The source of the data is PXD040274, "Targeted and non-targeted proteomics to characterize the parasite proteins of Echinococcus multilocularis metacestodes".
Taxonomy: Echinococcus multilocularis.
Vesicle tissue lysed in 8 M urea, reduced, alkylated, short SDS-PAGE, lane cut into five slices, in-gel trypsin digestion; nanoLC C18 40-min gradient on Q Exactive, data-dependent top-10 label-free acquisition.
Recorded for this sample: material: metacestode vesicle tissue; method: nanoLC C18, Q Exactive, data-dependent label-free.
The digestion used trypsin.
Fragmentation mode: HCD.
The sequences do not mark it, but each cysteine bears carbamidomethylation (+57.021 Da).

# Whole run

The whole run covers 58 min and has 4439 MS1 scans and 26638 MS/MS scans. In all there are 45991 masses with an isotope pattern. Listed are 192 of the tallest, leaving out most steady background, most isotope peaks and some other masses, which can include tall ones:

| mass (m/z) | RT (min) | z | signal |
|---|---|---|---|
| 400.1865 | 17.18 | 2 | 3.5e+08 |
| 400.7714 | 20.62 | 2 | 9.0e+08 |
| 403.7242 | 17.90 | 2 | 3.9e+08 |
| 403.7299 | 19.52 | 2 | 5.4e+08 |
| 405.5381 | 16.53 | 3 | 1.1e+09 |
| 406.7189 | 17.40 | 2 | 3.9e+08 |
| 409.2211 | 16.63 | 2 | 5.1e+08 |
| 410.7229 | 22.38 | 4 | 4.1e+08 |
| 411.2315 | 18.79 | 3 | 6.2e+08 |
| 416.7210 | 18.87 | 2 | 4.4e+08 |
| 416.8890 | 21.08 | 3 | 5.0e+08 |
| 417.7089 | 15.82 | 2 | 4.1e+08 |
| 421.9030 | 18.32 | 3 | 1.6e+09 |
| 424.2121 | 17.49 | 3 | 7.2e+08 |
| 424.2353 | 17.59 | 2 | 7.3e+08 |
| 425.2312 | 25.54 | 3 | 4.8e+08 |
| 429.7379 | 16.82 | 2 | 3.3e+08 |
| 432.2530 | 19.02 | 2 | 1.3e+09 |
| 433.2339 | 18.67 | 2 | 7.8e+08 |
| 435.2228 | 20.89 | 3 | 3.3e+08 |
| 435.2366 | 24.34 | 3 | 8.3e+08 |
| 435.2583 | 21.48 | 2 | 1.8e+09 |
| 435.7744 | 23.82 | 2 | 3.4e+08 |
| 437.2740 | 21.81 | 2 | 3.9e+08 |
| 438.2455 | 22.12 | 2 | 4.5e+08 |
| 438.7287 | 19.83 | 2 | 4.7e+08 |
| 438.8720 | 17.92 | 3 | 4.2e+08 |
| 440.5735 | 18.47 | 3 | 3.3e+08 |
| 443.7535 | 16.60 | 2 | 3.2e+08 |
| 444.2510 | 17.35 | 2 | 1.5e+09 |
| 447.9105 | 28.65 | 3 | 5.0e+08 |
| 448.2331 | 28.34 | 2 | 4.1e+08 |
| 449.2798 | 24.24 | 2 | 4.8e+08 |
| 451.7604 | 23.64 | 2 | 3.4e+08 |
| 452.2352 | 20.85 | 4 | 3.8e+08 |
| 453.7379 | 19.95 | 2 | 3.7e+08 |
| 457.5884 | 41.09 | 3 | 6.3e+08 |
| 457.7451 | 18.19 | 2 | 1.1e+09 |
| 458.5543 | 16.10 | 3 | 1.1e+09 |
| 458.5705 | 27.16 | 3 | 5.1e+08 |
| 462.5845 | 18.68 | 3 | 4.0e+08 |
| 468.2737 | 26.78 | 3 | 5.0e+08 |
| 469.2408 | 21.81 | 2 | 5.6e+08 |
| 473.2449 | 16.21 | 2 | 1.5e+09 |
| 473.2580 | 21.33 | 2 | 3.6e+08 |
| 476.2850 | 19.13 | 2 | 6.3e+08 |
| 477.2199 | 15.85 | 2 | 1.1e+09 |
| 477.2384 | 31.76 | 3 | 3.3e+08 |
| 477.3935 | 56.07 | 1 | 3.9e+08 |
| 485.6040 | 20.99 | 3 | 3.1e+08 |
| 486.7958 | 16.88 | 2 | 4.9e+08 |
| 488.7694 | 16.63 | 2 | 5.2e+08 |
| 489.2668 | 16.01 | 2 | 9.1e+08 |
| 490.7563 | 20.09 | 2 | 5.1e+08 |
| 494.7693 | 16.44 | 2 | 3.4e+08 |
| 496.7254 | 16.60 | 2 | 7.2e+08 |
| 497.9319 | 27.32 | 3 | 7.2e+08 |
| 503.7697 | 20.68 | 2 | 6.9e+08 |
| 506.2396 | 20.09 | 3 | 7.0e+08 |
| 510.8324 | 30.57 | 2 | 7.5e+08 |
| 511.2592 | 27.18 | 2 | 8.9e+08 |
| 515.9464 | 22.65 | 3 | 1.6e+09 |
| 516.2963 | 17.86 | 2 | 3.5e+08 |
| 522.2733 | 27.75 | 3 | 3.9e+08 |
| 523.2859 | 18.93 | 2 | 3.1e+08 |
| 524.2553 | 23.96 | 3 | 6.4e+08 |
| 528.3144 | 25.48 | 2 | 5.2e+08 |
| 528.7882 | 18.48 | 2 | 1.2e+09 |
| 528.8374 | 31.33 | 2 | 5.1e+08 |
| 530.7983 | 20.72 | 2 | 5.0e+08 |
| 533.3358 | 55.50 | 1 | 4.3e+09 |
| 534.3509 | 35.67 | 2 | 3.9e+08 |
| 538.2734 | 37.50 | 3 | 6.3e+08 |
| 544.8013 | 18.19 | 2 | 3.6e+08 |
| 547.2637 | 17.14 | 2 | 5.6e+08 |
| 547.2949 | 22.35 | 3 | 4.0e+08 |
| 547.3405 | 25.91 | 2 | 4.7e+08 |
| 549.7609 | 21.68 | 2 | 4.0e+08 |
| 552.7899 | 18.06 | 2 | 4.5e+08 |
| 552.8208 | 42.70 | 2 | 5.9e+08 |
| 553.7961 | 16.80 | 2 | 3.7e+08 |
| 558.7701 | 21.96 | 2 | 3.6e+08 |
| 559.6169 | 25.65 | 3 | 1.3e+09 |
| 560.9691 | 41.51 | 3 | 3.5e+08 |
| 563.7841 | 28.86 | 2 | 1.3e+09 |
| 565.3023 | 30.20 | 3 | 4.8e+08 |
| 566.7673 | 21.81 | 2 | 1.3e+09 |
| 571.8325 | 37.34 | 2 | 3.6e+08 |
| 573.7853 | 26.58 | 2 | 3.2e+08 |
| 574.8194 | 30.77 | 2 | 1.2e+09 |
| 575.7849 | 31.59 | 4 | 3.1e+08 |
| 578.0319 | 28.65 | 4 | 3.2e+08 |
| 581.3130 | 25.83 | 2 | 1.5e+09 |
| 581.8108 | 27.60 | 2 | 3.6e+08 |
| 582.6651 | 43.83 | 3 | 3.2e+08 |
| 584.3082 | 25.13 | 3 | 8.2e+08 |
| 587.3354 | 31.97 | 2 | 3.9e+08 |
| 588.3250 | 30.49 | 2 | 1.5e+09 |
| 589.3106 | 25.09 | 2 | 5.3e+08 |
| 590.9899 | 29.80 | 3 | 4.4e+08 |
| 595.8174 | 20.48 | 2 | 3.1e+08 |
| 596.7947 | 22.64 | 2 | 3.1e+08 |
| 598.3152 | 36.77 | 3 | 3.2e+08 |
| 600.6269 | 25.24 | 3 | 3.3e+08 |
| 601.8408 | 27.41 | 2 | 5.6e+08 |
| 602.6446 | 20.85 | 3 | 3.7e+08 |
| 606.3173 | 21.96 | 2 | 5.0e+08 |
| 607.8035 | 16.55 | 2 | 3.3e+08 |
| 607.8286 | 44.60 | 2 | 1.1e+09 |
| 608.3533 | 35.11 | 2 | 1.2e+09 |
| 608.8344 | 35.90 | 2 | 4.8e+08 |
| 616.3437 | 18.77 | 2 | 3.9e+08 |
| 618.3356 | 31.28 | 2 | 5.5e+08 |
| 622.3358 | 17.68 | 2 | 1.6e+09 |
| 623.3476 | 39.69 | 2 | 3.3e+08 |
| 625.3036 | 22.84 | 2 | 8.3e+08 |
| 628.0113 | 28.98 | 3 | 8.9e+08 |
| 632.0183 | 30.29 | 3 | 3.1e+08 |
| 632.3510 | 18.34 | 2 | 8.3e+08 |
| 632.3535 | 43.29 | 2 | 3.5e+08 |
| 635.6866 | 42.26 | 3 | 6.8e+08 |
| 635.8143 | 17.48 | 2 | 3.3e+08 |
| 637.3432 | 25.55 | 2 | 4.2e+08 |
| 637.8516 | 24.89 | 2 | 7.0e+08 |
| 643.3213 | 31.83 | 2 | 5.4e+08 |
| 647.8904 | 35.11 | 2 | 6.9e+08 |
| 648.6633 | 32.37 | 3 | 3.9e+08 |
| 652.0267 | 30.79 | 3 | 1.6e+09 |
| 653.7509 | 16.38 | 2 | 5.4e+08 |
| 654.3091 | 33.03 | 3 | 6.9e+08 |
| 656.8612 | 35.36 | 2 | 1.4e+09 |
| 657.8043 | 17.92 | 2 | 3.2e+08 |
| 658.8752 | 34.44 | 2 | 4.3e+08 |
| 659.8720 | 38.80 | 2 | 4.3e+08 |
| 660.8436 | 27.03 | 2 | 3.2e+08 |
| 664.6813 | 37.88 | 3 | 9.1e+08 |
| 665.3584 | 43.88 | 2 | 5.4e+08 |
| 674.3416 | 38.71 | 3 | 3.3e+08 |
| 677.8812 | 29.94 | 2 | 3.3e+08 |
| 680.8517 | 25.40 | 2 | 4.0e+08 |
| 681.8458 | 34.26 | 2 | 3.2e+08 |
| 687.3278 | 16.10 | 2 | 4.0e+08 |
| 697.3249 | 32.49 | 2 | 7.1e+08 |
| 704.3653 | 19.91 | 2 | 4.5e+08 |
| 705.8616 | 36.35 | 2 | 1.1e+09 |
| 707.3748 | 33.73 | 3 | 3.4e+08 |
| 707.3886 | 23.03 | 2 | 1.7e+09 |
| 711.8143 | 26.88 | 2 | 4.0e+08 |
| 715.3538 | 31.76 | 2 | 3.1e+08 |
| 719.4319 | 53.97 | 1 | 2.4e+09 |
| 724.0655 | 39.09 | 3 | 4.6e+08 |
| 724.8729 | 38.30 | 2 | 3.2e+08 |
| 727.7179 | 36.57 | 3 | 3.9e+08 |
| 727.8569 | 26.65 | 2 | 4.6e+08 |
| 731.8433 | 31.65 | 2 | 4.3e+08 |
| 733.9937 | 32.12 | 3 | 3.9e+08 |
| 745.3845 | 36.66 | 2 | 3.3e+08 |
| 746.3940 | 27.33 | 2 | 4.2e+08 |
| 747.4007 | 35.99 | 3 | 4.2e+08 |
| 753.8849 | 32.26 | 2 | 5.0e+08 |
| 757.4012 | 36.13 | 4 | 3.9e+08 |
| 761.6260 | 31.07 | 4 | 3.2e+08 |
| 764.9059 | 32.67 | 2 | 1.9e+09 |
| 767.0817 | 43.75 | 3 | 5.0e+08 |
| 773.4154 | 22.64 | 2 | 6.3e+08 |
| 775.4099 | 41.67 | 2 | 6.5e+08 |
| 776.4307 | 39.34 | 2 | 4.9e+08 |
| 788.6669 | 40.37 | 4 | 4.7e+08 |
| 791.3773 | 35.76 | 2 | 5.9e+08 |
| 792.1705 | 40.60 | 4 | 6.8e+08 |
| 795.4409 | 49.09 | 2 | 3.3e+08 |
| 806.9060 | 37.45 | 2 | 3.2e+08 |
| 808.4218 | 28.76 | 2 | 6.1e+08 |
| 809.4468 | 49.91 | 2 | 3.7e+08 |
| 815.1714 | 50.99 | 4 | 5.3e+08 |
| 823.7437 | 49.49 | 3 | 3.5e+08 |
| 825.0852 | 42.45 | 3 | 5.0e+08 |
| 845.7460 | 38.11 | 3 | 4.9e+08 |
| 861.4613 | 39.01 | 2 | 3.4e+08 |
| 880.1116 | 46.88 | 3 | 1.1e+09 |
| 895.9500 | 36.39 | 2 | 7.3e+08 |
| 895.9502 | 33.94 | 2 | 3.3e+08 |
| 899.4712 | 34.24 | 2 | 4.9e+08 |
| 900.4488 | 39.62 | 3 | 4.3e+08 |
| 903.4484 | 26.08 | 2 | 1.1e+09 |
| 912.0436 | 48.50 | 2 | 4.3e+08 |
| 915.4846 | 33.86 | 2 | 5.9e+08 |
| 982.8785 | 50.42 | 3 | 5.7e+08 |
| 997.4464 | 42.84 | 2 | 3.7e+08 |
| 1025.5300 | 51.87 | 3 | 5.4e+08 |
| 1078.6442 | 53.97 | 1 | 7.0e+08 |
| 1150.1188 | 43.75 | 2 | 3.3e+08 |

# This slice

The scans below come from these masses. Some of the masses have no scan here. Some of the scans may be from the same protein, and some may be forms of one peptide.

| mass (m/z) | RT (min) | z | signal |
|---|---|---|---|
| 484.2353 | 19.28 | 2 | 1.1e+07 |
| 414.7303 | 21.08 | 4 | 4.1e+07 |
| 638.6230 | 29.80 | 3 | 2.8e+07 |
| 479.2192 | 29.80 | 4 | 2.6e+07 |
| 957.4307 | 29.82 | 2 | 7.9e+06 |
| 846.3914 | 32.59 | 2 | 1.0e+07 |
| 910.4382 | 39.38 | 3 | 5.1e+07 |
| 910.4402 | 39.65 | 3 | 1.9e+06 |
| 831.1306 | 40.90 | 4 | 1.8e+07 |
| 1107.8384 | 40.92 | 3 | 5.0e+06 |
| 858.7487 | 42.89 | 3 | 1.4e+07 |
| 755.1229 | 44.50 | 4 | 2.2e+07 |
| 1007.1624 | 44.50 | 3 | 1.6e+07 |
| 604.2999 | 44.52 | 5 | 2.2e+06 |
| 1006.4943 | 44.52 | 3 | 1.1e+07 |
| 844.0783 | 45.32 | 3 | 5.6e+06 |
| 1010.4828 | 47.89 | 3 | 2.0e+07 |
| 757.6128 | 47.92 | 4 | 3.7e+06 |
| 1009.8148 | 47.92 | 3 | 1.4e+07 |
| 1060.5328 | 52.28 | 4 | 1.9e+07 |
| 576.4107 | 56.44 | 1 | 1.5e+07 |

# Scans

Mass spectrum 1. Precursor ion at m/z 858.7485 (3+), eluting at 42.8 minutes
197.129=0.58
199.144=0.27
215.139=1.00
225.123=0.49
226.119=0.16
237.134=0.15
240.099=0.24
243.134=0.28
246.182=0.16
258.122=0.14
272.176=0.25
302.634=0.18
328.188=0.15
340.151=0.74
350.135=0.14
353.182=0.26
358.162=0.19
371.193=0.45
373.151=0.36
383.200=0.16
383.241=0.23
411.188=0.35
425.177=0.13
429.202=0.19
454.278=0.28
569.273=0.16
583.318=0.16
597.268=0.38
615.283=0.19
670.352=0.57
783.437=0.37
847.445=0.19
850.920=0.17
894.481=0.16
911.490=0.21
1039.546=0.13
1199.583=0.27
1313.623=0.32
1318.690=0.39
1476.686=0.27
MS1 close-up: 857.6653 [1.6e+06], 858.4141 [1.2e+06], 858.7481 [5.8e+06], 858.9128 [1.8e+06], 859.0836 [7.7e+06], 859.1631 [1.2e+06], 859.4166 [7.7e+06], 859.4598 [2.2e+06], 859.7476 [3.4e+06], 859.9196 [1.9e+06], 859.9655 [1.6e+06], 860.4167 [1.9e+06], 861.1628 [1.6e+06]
Matched peaks: 215.139 a2 | 225.123 b2-H2O | 237.134 internal HV | 243.134 b2 | 246.182 y2 | 258.122 internal AW | 340.151 b3-H2O | 353.182 internal IEQ-H2O | 358.162 b3 | 371.193 internal IEQ | 373.151 internal DAW | 383.241 y3 | 411.188 b4-H2O | 425.177 internal SEAH | 429.202 b4 | 454.278 y4 | 583.318 y5 | 597.268 b5-H2O | 615.283 b5 | 670.352 y6 | 783.437 y7 | 850.920 y14-NH3++ | 894.481 y8-NH3 | 911.490 y8 | 1039.546 y9 | 1199.583 y10 | 1313.623 y11 | 1476.686 y12
Likeliest peptide: ELDAWIEQLYNCQQLSEAHVK
How sure: 0.99
From: Serine/threonine-protein phosphatase (EmuJ_001106500, A0A068YEU6)

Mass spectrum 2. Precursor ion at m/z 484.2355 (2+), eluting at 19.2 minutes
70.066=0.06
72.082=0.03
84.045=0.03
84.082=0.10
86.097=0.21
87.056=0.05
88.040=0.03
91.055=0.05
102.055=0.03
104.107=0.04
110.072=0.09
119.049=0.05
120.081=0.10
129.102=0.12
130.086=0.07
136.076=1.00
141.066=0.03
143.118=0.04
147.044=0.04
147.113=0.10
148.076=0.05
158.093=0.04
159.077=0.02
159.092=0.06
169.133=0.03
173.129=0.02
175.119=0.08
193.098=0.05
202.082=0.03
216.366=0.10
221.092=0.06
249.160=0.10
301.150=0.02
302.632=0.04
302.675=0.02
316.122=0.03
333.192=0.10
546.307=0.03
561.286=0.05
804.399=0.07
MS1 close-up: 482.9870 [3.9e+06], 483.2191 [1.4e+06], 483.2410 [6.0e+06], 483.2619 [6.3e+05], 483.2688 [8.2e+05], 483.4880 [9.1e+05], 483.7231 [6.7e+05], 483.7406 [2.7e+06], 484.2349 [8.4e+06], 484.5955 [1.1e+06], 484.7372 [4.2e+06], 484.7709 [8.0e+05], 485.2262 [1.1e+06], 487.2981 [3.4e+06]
Matched peaks: 72.082 V immonium | 84.082 K-NH3 immonium | 87.056 N immonium | 129.102 y1-H2O | 130.086 y1-NH3 | 136.076 Y immonium | 147.113 y1 | 159.092 W immonium | 193.098 a2 | 202.082 internal NS | 221.092 b2 | 301.150 internal SNV | 333.192 y2 | 546.307 y4 | 804.399 y7
Likeliest peptide: YGNSNVWK
How sure: 0.99
From: Serine/threonine-protein phosphatase (EmuJ_001106500, A0A068YEU6)

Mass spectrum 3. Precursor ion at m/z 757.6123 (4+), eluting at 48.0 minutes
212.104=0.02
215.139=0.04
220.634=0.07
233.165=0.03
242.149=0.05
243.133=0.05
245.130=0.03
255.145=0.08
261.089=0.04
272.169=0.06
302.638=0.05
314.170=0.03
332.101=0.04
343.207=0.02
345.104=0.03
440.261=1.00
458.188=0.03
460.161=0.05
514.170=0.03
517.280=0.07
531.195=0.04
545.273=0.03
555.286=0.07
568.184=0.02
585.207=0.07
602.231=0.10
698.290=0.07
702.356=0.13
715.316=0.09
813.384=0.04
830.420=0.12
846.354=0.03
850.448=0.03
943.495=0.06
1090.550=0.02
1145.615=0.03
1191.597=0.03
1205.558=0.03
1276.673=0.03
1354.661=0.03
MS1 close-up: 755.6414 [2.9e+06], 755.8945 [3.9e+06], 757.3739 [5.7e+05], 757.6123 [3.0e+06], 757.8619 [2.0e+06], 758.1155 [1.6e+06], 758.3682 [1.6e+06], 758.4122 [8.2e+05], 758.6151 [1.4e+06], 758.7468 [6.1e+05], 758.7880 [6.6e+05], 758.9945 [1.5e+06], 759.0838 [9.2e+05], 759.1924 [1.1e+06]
Matched peaks: 215.139 internal EL-CO | 220.634 y4++ | 242.149 internal LQ | 243.133 internal EL | 245.130 internal IM | 255.145 y2-NH3 | 261.089 internal ME | 272.169 y2 | 332.101 b3 | 343.207 y3 | 345.104 internal DDN | 440.261 y4 | 458.188 internal LDDN | 460.161 b4 | 514.170 b5-NH3 | 531.195 b5 | 555.286 y5 | 585.207 b6-NH3 | 602.231 b6 | 698.290 b7-NH3 | 702.356 y6 | 715.316 b7 | 813.384 y7-NH3 | 830.420 y7 | 846.354 b8 | 943.495 y8 | 1090.550 y9 | 1191.597 y10 | 1354.661 y11
Likeliest peptide: CGNQAAIMELDDNLKYTFLQFDPAPR
How sure: 0.99
From: Serine/threonine-protein phosphatase (EmuJ_001106500, A0A068YEU6)

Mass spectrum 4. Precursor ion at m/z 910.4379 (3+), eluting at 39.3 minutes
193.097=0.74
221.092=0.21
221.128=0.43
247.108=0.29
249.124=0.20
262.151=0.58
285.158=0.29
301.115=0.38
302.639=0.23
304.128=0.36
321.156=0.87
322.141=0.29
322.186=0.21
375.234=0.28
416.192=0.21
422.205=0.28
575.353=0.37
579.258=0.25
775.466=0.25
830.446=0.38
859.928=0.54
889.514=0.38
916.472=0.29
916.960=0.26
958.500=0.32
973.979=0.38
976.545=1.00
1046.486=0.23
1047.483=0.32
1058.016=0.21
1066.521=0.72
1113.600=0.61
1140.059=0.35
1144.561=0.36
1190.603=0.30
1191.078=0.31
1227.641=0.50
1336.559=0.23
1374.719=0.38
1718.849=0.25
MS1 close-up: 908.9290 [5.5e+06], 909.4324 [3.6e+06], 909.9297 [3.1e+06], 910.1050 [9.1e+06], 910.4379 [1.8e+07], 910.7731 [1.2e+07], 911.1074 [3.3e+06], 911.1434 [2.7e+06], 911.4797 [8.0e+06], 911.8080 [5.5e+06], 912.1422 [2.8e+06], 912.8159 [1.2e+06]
Matched peaks: 193.097 internal GY-CO | 221.092 internal GY | 221.128 internal TF-CO | 249.124 internal TF | 262.151 y2 | 301.115 internal GQD | 304.128 internal GYT-H2O | 322.141 internal GYT | 375.234 y3 | 575.353 y5 | 579.258 b6-H2O | 775.466 y7 | 859.928 y15++ | 889.514 y8 | 916.472 y16++ | 973.979 y17++ | 976.545 y9 | 1058.016 y19-NH3++ | 1066.521 y19++ | 1113.600 y10 | 1140.059 y20++ | 1227.641 y11 | 1374.719 y12 | 1718.849 y15
Likeliest peptide: GAGYTFGQDISEQFNHSNSLSLISR selected as M+1
How sure: 0.99
From: Serine/threonine-protein phosphatase (EmuJ_001106500, A0A068YEU6)

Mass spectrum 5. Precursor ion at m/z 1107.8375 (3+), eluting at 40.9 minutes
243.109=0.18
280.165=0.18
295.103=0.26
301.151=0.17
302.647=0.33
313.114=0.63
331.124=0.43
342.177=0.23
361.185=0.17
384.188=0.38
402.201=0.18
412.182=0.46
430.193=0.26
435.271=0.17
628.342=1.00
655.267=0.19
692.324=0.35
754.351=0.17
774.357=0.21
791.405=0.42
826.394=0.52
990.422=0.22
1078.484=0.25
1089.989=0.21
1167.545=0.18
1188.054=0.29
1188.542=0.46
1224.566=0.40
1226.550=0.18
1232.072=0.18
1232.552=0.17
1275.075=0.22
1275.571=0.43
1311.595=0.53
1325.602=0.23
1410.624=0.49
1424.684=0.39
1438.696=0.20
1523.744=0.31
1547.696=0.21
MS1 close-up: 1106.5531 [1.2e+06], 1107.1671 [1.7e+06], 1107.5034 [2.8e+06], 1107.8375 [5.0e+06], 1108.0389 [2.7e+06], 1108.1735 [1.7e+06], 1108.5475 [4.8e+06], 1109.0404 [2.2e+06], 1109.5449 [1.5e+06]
Matched peaks: 243.109 internal QN | 301.151 internal SNV | 313.114 b3-H2O | 331.124 b3 | 342.177 internal NVQ | 402.201 a4 | 412.182 b4-H2O | 430.193 b4 | 435.271 y3 | 655.267 b6-NH3 | 754.351 b7-NH3 | 774.357 y12++ | 826.394 y6 | 1078.484 y8 | 1089.989 y18++ | 1188.054 y20++ | 1224.566 b12-H2O | 1275.075 y22++ | 1275.571 y22++ 13C | 1410.624 y11 | 1547.696 y12
Likeliest peptide: ESNVQNVSSPVTVCGDVHGQFHDMMELFR selected as M+2
How sure: 0.80
Competing matches: ESNVQN[Deamidated]VSSPVTVCGDVHGQFHDMMELFR selected as M+1 (confidence 0.10); none of these (confidence 0.10)
Either deamidation, or the instrument picked a heavier isotope.
From: Serine/threonine-protein phosphatase (EmuJ_001106500, A0A068YEU6)

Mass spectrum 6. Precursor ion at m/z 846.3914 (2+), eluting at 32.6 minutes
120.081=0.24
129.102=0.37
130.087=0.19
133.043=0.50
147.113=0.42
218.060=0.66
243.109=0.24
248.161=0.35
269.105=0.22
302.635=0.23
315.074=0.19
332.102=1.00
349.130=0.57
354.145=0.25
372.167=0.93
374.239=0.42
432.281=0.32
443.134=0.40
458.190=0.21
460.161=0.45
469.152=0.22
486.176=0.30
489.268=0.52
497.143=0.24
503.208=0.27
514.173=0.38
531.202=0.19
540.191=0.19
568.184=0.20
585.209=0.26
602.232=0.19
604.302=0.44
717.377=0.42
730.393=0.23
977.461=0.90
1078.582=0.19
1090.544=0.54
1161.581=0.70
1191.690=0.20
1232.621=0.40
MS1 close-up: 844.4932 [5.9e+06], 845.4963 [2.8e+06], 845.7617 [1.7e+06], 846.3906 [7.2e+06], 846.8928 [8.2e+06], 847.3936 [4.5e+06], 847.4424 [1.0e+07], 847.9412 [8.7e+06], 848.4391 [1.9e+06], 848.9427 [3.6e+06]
Against scan 3, the neutral mass is about 1335.65 Da lighter. Shared peaks include that scan's b3, b4, b5 and b6.
Matched peaks: 129.102 y1-H2O | 130.087 y1-NH3 | 133.043 a1 | 147.113 y1 | 218.060 b2 | 243.109 internal NQ | 315.074 b3-NH3 | 332.102 b3 | 374.239 y3 | 443.134 b4-NH3 | 458.190 internal LDDN | 460.161 b4 | 489.268 y4 | 514.173 b5-NH3 | 531.202 b5 | 585.209 b6-NH3 | 602.232 b6 | 717.377 y6 | 977.461 y8 | 1090.544 y9 | 1161.581 y10 | 1232.621 y11
Likeliest peptide: CGNQAAIMELDDNLK
How sure: 0.99
From: Serine/threonine-protein phosphatase (EmuJ_001106500, A0A068YEU6)

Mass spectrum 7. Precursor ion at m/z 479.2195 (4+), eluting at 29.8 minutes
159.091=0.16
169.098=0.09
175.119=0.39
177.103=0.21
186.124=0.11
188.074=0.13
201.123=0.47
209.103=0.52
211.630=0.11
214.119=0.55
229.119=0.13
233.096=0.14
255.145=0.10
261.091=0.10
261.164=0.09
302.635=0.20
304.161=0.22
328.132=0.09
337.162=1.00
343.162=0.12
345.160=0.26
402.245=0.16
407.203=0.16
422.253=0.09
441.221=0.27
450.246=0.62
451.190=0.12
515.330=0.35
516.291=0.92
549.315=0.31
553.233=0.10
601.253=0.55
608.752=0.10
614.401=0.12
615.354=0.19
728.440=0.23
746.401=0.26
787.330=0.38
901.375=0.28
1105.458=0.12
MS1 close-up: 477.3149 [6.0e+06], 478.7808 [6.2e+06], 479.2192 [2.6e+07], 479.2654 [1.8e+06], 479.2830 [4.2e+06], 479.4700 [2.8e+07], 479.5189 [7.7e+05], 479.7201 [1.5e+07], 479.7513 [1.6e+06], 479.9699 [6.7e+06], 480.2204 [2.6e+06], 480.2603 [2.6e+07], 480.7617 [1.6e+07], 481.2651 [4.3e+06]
Matched peaks: 159.091 W immonium | 175.119 y1 | 209.103 b2 | 233.096 internal ME-CO | 261.091 internal ME | 304.161 y2 | 337.162 b3 | 422.253 a4 | 441.221 y3 | 450.246 b4 | 451.190 y6++ | 549.315 b5 | 553.233 y8++ | 601.253 y4 | 608.752 y9-H2O++ | 787.330 y5 | 901.375 y6 | 1105.458 y8
Likeliest peptide: AHQLVMEGFNWCHER
How sure: 0.99
From: Serine/threonine-protein phosphatase (EmuJ_001106500, A0A068YEU6)

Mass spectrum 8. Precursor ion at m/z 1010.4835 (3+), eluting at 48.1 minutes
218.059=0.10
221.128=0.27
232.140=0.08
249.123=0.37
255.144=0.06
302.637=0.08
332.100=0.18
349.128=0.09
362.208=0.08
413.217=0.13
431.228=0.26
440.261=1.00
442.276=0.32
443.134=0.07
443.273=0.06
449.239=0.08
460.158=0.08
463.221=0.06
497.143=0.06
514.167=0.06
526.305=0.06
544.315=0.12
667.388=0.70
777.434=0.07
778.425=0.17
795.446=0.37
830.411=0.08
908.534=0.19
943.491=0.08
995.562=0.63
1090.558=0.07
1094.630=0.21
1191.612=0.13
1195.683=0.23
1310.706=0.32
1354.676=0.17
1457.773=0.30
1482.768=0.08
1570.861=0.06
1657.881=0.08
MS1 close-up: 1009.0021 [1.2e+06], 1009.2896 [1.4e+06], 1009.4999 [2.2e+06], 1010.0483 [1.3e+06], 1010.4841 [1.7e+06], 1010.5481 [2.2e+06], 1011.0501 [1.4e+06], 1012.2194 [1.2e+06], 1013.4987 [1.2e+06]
Matched peaks: 218.059 b2 | 255.144 y2-NH3 | 332.100 b3 | 362.208 internal TFL | 440.261 y4 | 443.134 b4-NH3 | 460.158 b4 | 514.167 b5-NH3 | 830.411 y7 | 943.491 y8 | 1090.558 y9 | 1191.612 y10 | 1354.676 y11 | 1482.768 y12
Likeliest peptide: CGNQAAIMELDDNLKYTFLQFDPAPR selected as M+2
How sure: 0.85
Competing matches: CGNQAAIMELDDN[Deamidated]LKYTFLQFDPAPR selected as M+1 (confidence 0.05)
Either deamidation, or the instrument picked a heavier isotope.
From: Serine/threonine-protein phosphatase (EmuJ_001106500, A0A068YEU6)

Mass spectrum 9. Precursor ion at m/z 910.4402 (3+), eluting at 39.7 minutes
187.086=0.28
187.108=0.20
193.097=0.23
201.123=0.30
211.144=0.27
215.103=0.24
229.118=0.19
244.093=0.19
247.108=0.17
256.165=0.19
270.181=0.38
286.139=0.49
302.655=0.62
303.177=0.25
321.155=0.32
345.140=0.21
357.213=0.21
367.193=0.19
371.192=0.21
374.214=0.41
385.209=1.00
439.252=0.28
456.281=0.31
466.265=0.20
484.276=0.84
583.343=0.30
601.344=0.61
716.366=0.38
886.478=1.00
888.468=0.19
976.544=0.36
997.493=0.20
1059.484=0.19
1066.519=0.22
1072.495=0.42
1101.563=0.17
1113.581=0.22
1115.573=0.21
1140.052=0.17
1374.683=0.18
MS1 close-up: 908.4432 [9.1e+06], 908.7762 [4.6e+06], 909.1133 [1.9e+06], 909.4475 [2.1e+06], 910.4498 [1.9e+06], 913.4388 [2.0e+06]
Matched peaks: 976.544 y9 | 1066.519 y19++ | 1113.581 y10 | 1140.052 y20++
Likeliest peptide: GAGYTFGQDISEQFNHSNSLSLISR selected as M+1
How sure: 0.60
Competing matches: none of these (confidence 0.40)
From: Serine/threonine-protein phosphatase (EmuJ_001106500, A0A068YEU6), if the peptide is right

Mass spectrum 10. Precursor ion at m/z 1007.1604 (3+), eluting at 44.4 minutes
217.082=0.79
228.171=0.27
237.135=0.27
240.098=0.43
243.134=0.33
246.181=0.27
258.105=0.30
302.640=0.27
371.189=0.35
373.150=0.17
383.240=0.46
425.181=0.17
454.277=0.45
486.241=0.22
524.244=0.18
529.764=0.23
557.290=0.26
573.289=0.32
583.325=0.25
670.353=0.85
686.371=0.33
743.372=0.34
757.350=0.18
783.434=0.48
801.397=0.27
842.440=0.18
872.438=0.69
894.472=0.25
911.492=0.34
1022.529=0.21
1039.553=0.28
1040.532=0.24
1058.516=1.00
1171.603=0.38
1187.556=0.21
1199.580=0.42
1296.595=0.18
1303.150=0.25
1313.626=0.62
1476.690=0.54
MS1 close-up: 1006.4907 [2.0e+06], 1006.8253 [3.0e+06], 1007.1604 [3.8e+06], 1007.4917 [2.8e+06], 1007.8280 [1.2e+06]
Matched peaks: 217.082 b2 | 228.171 y2-H2O | 237.135 internal HV | 243.134 internal EL | 246.181 y2 | 373.150 internal DAW | 383.240 y3 | 425.181 internal SEAH | 454.277 y4 | 529.764 b9++ | 573.289 b5 | 583.325 y5 | 670.353 y6 | 686.371 b6 | 783.434 y7 | 801.397 b7 | 872.438 b8 | 894.472 y8-NH3 | 911.492 y8 | 1022.529 y9-NH3 | 1039.553 y9 | 1058.516 b9 | 1171.603 b10 | 1199.580 y10 | 1296.595 y11-NH3 | 1313.626 y11 | 1476.690 y12
Likeliest peptide: SEVKELDAWIEQLYNCQQLSEAHVK selected as M+2
How sure: 0.95
Competing matches: SEVKELDAWIEQ[Deamidated]LYNCQQLSEAHVK selected as M+1 (confidence 0.05)
Either deamidation, or the instrument picked a heavier isotope.
From: Serine/threonine-protein phosphatase (EmuJ_001106500, A0A068YEU6)

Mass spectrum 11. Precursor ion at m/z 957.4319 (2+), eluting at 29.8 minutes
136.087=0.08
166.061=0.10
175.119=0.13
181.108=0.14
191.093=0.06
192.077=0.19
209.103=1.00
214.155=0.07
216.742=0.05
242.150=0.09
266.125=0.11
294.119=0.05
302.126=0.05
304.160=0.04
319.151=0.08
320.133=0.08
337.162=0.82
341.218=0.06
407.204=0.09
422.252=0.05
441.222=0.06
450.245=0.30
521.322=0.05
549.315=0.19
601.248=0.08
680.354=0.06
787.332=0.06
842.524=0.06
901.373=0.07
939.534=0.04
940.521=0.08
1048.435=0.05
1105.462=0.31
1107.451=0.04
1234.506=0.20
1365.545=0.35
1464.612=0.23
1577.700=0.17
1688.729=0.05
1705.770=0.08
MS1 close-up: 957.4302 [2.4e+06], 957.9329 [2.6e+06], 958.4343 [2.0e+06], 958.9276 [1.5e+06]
The same neutral mass as scan 7, at another charge and at about the same time. Shared peaks include that scan's b5, y1, y2, y3, y4, y5, y6 and y8.
Matched peaks: 175.119 y1 | 181.108 a2 | 191.093 b2-H2O | 209.103 b2 | 214.155 internal QL-CO | 242.150 internal QL | 266.125 internal HQ | 304.160 y2 | 319.151 b3-H2O | 320.133 b3-NH3 | 337.162 b3 | 341.218 internal QLV | 422.252 a4 | 441.222 y3 | 450.245 b4 | 521.322 a5 | 549.315 b5 | 601.248 y4 | 680.354 b6 | 787.332 y5 | 901.373 y6 | 1048.435 y7 | 1105.462 y8 | 1234.506 y9 | 1365.545 y10 | 1464.612 y11 | 1577.700 y12 | 1688.729 y13-NH3 | 1705.770 y13
Likeliest peptide: AHQLVMEGFNWCHER
How sure: 0.99
From: Serine/threonine-protein phosphatase (EmuJ_001106500, A0A068YEU6)

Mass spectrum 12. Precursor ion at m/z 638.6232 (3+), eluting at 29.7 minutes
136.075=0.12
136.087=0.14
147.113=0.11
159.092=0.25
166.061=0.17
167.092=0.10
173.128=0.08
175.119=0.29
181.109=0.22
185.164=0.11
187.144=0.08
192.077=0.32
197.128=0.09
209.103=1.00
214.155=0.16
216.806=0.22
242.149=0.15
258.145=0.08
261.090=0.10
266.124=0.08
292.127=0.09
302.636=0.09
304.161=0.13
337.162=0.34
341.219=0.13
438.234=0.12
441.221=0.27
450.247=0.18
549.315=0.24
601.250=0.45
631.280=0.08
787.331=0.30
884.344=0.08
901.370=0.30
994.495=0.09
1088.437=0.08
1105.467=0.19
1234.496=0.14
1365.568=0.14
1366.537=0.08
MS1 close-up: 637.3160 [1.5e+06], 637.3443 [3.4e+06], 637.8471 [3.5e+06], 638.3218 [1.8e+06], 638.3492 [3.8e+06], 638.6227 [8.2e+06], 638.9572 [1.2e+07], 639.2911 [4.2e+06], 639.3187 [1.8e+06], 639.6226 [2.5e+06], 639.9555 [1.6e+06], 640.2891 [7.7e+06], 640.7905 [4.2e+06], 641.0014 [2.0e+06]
Same neutral mass as scan 7, in a different charge state and at about the same time. Shared peaks include that scan's b5, y1, y2, y3, y4, y5, y6 and y8.
Matched peaks: 159.092 W immonium | 175.119 y1 | 181.109 a2 | 209.103 b2 | 214.155 internal QL-CO | 242.149 internal QL | 261.090 internal ME | 266.124 internal HQ | 292.127 y4-H2O++ | 304.161 y2 | 337.162 b3 | 341.219 internal QLV | 441.221 y3 | 450.247 b4 | 549.315 b5 | 601.250 y4 | 787.331 y5 | 884.344 y6-NH3 | 901.370 y6 | 1088.437 y8-NH3 | 1105.467 y8 | 1234.496 y9
Likeliest peptide: AHQLVMEGFNWCHER
How sure: 0.99
From: Serine/threonine-protein phosphatase (EmuJ_001106500, A0A068YEU6)

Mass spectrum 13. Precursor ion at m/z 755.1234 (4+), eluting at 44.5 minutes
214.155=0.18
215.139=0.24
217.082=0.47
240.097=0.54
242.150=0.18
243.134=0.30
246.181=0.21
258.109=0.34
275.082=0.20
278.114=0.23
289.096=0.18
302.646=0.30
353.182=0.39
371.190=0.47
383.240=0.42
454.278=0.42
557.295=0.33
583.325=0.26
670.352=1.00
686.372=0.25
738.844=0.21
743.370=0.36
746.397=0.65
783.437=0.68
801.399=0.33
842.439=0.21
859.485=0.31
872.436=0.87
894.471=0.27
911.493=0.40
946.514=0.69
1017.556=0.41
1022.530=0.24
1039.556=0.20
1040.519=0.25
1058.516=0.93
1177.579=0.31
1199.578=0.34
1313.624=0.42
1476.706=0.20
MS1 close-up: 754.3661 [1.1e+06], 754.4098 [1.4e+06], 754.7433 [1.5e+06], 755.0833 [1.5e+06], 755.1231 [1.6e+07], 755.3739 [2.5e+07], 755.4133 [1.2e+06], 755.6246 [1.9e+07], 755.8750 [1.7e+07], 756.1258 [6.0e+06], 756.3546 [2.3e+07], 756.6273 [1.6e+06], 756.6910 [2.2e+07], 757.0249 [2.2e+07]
Relative to scan 1, this peptide measures about 443.24 Da heavier. Recurring here: that scan's y4, y5, y6, y7, y8, y9, y10 and y11. Moved by the same mass: scan 1's b2 to 686.372 (b6 here), b3 to 801.399 (b7 here), b4 to 872.436 (b8 here), b5 to 1058.516 (b9 here).
Matched peaks: 214.155 internal QL-CO | 215.139 internal EL-CO | 217.082 b2 | 240.097 internal EQ-H2O | 242.150 internal QL | 243.134 internal EL | 246.181 y2 | 258.109 internal EQ | 275.082 internal NC | 278.114 internal YN | 289.096 internal CQ | 353.182 internal IEQ-H2O | 371.190 internal IEQ | 383.240 y3 | 454.278 y4 | 583.325 y5 | 670.352 y6 | 686.372 b6 | 738.844 y12++ | 783.437 y7 | 801.399 b7 | 872.436 b8 | 894.471 y8-NH3 | 911.493 y8 | 1022.530 y9-NH3 | 1039.556 y9 | 1058.516 b9 | 1199.578 y10 | 1313.624 y11
Likeliest peptide: SEVKELDAWIEQLYNCQQLSEAHVK
How sure: 0.99
From: Serine/threonine-protein phosphatase (EmuJ_001106500, A0A068YEU6)

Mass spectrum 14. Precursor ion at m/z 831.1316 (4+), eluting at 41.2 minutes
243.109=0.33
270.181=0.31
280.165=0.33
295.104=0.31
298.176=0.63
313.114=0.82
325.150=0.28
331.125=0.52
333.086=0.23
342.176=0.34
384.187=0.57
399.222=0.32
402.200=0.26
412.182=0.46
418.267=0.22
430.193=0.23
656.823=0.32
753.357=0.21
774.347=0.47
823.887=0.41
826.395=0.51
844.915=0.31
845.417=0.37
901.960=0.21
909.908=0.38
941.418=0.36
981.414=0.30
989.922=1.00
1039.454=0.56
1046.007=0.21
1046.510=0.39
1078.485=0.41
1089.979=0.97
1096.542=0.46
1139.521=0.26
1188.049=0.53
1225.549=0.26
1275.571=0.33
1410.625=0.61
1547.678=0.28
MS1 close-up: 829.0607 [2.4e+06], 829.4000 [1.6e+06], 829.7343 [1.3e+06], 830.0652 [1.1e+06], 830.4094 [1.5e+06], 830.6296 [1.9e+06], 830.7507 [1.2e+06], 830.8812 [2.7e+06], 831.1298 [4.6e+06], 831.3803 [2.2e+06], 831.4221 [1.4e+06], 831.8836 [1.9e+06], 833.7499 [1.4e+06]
Matched peaks: 243.109 internal QN | 280.165 internal PVT-H2O | 298.176 internal PVT | 313.114 b3-H2O | 331.125 b3 | 333.086 internal CGD | 342.176 internal NVQ | 402.200 a4 | 412.182 b4-H2O | 430.193 b4 | 753.357 b7-H2O | 774.347 y12++ | 823.887 y13++ | 826.395 y6 | 909.908 y15++ | 941.418 y7 | 981.414 y16-NH3++ | 989.922 y16++ | 1039.454 y17++ | 1078.485 y8 | 1089.979 y18++ | 1139.521 y19++ | 1188.049 y20++ | 1225.549 y9 | 1410.625 y11 | 1547.678 y12
Likeliest peptide: ESNVQNVSSPVTVCGDVHGQFHDMMELFR selected as M+2
How sure: 0.99
From: Serine/threonine-protein phosphatase (EmuJ_001106500, A0A068YEU6)

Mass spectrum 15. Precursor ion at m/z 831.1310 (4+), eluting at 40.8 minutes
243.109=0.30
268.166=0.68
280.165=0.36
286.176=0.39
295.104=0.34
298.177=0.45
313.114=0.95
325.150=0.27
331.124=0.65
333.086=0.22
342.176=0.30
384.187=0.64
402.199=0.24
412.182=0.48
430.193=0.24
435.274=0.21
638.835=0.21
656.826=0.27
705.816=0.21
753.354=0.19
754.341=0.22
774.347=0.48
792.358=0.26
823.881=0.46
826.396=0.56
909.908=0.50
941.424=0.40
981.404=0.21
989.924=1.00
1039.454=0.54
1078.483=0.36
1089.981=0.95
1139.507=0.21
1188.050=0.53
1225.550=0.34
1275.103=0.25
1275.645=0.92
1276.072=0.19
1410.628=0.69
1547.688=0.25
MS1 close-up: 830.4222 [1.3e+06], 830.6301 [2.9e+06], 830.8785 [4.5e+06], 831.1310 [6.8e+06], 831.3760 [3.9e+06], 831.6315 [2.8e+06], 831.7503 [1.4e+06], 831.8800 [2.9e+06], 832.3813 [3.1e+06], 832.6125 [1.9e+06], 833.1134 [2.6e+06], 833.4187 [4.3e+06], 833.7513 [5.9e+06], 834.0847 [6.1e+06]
Matched peaks: 243.109 internal QN | 280.165 internal PVT-H2O | 298.177 internal PVT | 313.114 b3-H2O | 331.124 b3 | 333.086 internal CGD | 342.176 internal NVQ | 402.199 a4 | 412.182 b4-H2O | 430.193 b4 | 435.274 y3 | 705.816 y11++ | 753.354 b7-H2O | 754.341 b7-NH3 | 774.347 y12++ | 792.358 y20+++ | 823.881 y13++ | 826.396 y6 | 909.908 y15++ | 941.424 y7 | 981.404 y16-NH3++ | 989.924 y16++ | 1039.454 y17++ | 1078.483 y8 | 1089.981 y18++ | 1139.507 y19++ | 1188.050 y20++ | 1225.550 y9 | 1410.628 y11 | 1547.688 y12
Likeliest peptide: ESNVQNVSSPVTVCGDVHGQFHDMMELFR selected as M+2
How sure: 0.98
From: Serine/threonine-protein phosphatase (EmuJ_001106500, A0A068YEU6)

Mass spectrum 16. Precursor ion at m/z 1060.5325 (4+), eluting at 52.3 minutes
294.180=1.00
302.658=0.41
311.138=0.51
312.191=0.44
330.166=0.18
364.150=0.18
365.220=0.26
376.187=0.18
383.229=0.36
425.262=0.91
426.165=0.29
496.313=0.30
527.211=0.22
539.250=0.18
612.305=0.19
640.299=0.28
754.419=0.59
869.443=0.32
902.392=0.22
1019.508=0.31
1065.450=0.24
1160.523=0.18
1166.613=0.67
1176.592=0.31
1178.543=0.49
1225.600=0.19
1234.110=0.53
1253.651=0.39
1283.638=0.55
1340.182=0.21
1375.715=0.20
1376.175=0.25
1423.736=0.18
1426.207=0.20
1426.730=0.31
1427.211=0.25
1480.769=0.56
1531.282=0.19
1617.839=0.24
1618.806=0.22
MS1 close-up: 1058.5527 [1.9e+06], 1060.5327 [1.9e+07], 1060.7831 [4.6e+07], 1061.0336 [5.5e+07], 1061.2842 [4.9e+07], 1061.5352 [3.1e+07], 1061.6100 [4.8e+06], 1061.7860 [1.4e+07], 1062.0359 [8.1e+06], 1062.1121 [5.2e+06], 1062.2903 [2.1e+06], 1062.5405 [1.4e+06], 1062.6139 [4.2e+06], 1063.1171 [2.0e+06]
Matched peaks: 294.180 internal PLT-H2O | 311.138 b2 | 312.191 internal PLT | 330.166 internal TDL | 364.150 internal FTD | 376.187 internal DLF | 383.229 internal PLTA | 425.262 y3 | 426.165 internal FDY | 496.313 internal PLTAL | 527.211 b4 | 539.250 internal LFDY | 612.305 a5 | 640.299 b5 | 754.419 y6 | 869.443 y7 | 902.392 b7 | 1019.508 y18++ | 1065.450 b8 | 1160.523 b9-H2O | 1166.613 y10 | 1176.592 y21++ | 1178.543 b9 | 1225.600 y22-NH3++ | 1234.110 y22++ | 1253.651 y11 | 1283.638 y23++ | 1340.182 y24++ | 1375.715 y25++ | 1423.736 y13 | 1426.207 y26++ | 1480.769 y14 | 1531.282 y28++ | 1617.839 y15
Likeliest peptide: YFTDLFDYLPLTALVDNSIFCLHGGLSPSIDTLDHIR
How sure: 0.99
From: Serine/threonine-protein phosphatase (EmuJ_001106500, A0A068YEU6)

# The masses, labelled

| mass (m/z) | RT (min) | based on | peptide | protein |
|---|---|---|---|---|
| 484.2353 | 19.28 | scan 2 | YGNSNVWK | Serine/threonine-protein phosphatase (A0A068YEU6) |
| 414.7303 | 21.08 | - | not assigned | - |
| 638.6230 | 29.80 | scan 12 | AHQLVMEGFNWCHER | Serine/threonine-protein phosphatase (A0A068YEU6) |
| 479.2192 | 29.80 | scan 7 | AHQLVMEGFNWCHER | Serine/threonine-protein phosphatase (A0A068YEU6) |
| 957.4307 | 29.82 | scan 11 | AHQLVMEGFNWCHER | Serine/threonine-protein phosphatase (A0A068YEU6) |
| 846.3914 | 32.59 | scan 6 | CGNQAAIMELDDNLK | Serine/threonine-protein phosphatase (A0A068YEU6) |
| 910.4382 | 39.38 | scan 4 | GAGYTFGQDISEQFNHSNSLSLISR selected as M+1 | Serine/threonine-protein phosphatase (A0A068YEU6) |
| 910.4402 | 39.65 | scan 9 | GAGYTFGQDISEQFNHSNSLSLISR selected as M+1 (uncertain) | Serine/threonine-protein phosphatase (A0A068YEU6), if the peptide is right |
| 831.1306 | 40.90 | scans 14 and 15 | ESNVQNVSSPVTVCGDVHGQFHDMMELFR selected as M+2 | Serine/threonine-protein phosphatase (A0A068YEU6) |
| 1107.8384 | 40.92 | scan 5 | ESNVQNVSSPVTVCGDVHGQFHDMMELFR selected as M+2 (uncertain) | Serine/threonine-protein phosphatase (A0A068YEU6) |
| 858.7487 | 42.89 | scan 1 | ELDAWIEQLYNCQQLSEAHVK | Serine/threonine-protein phosphatase (A0A068YEU6) |
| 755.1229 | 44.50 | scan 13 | SEVKELDAWIEQLYNCQQLSEAHVK | Serine/threonine-protein phosphatase (A0A068YEU6) |
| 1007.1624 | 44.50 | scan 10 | SEVKELDAWIEQLYNCQQLSEAHVK selected as M+2 | Serine/threonine-protein phosphatase (A0A068YEU6) |
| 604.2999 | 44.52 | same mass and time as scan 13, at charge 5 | SEVKELDAWIEQLYNCQQLSEAHVK | Serine/threonine-protein phosphatase (A0A068YEU6) |
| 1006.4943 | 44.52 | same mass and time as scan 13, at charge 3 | SEVKELDAWIEQLYNCQQLSEAHVK | Serine/threonine-protein phosphatase (A0A068YEU6) |
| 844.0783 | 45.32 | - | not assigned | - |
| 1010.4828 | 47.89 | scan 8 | CGNQAAIMELDDNLKYTFLQFDPAPR selected as M+2 | Serine/threonine-protein phosphatase (A0A068YEU6) |
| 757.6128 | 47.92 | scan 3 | CGNQAAIMELDDNLKYTFLQFDPAPR | Serine/threonine-protein phosphatase (A0A068YEU6) |
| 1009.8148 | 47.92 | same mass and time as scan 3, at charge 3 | CGNQAAIMELDDNLKYTFLQFDPAPR | Serine/threonine-protein phosphatase (A0A068YEU6) |
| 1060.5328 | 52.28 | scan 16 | YFTDLFDYLPLTALVDNSIFCLHGGLSPSIDTLDHIR | Serine/threonine-protein phosphatase (A0A068YEU6) |
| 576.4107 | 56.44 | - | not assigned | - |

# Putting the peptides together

- Scans 1, 2, 3, 4, 5, 6, 7, 8, 10, 11, 12, 13, 14, 15 and 16: 9 peptides of Serine/threonine-protein phosphatase (EmuJ_001106500, A0A068YEU6). These scans cover residues 7-31, 44-72, 139-183, 217-256 and 271-296 of its 311 residues. Scan 9 may belong here too.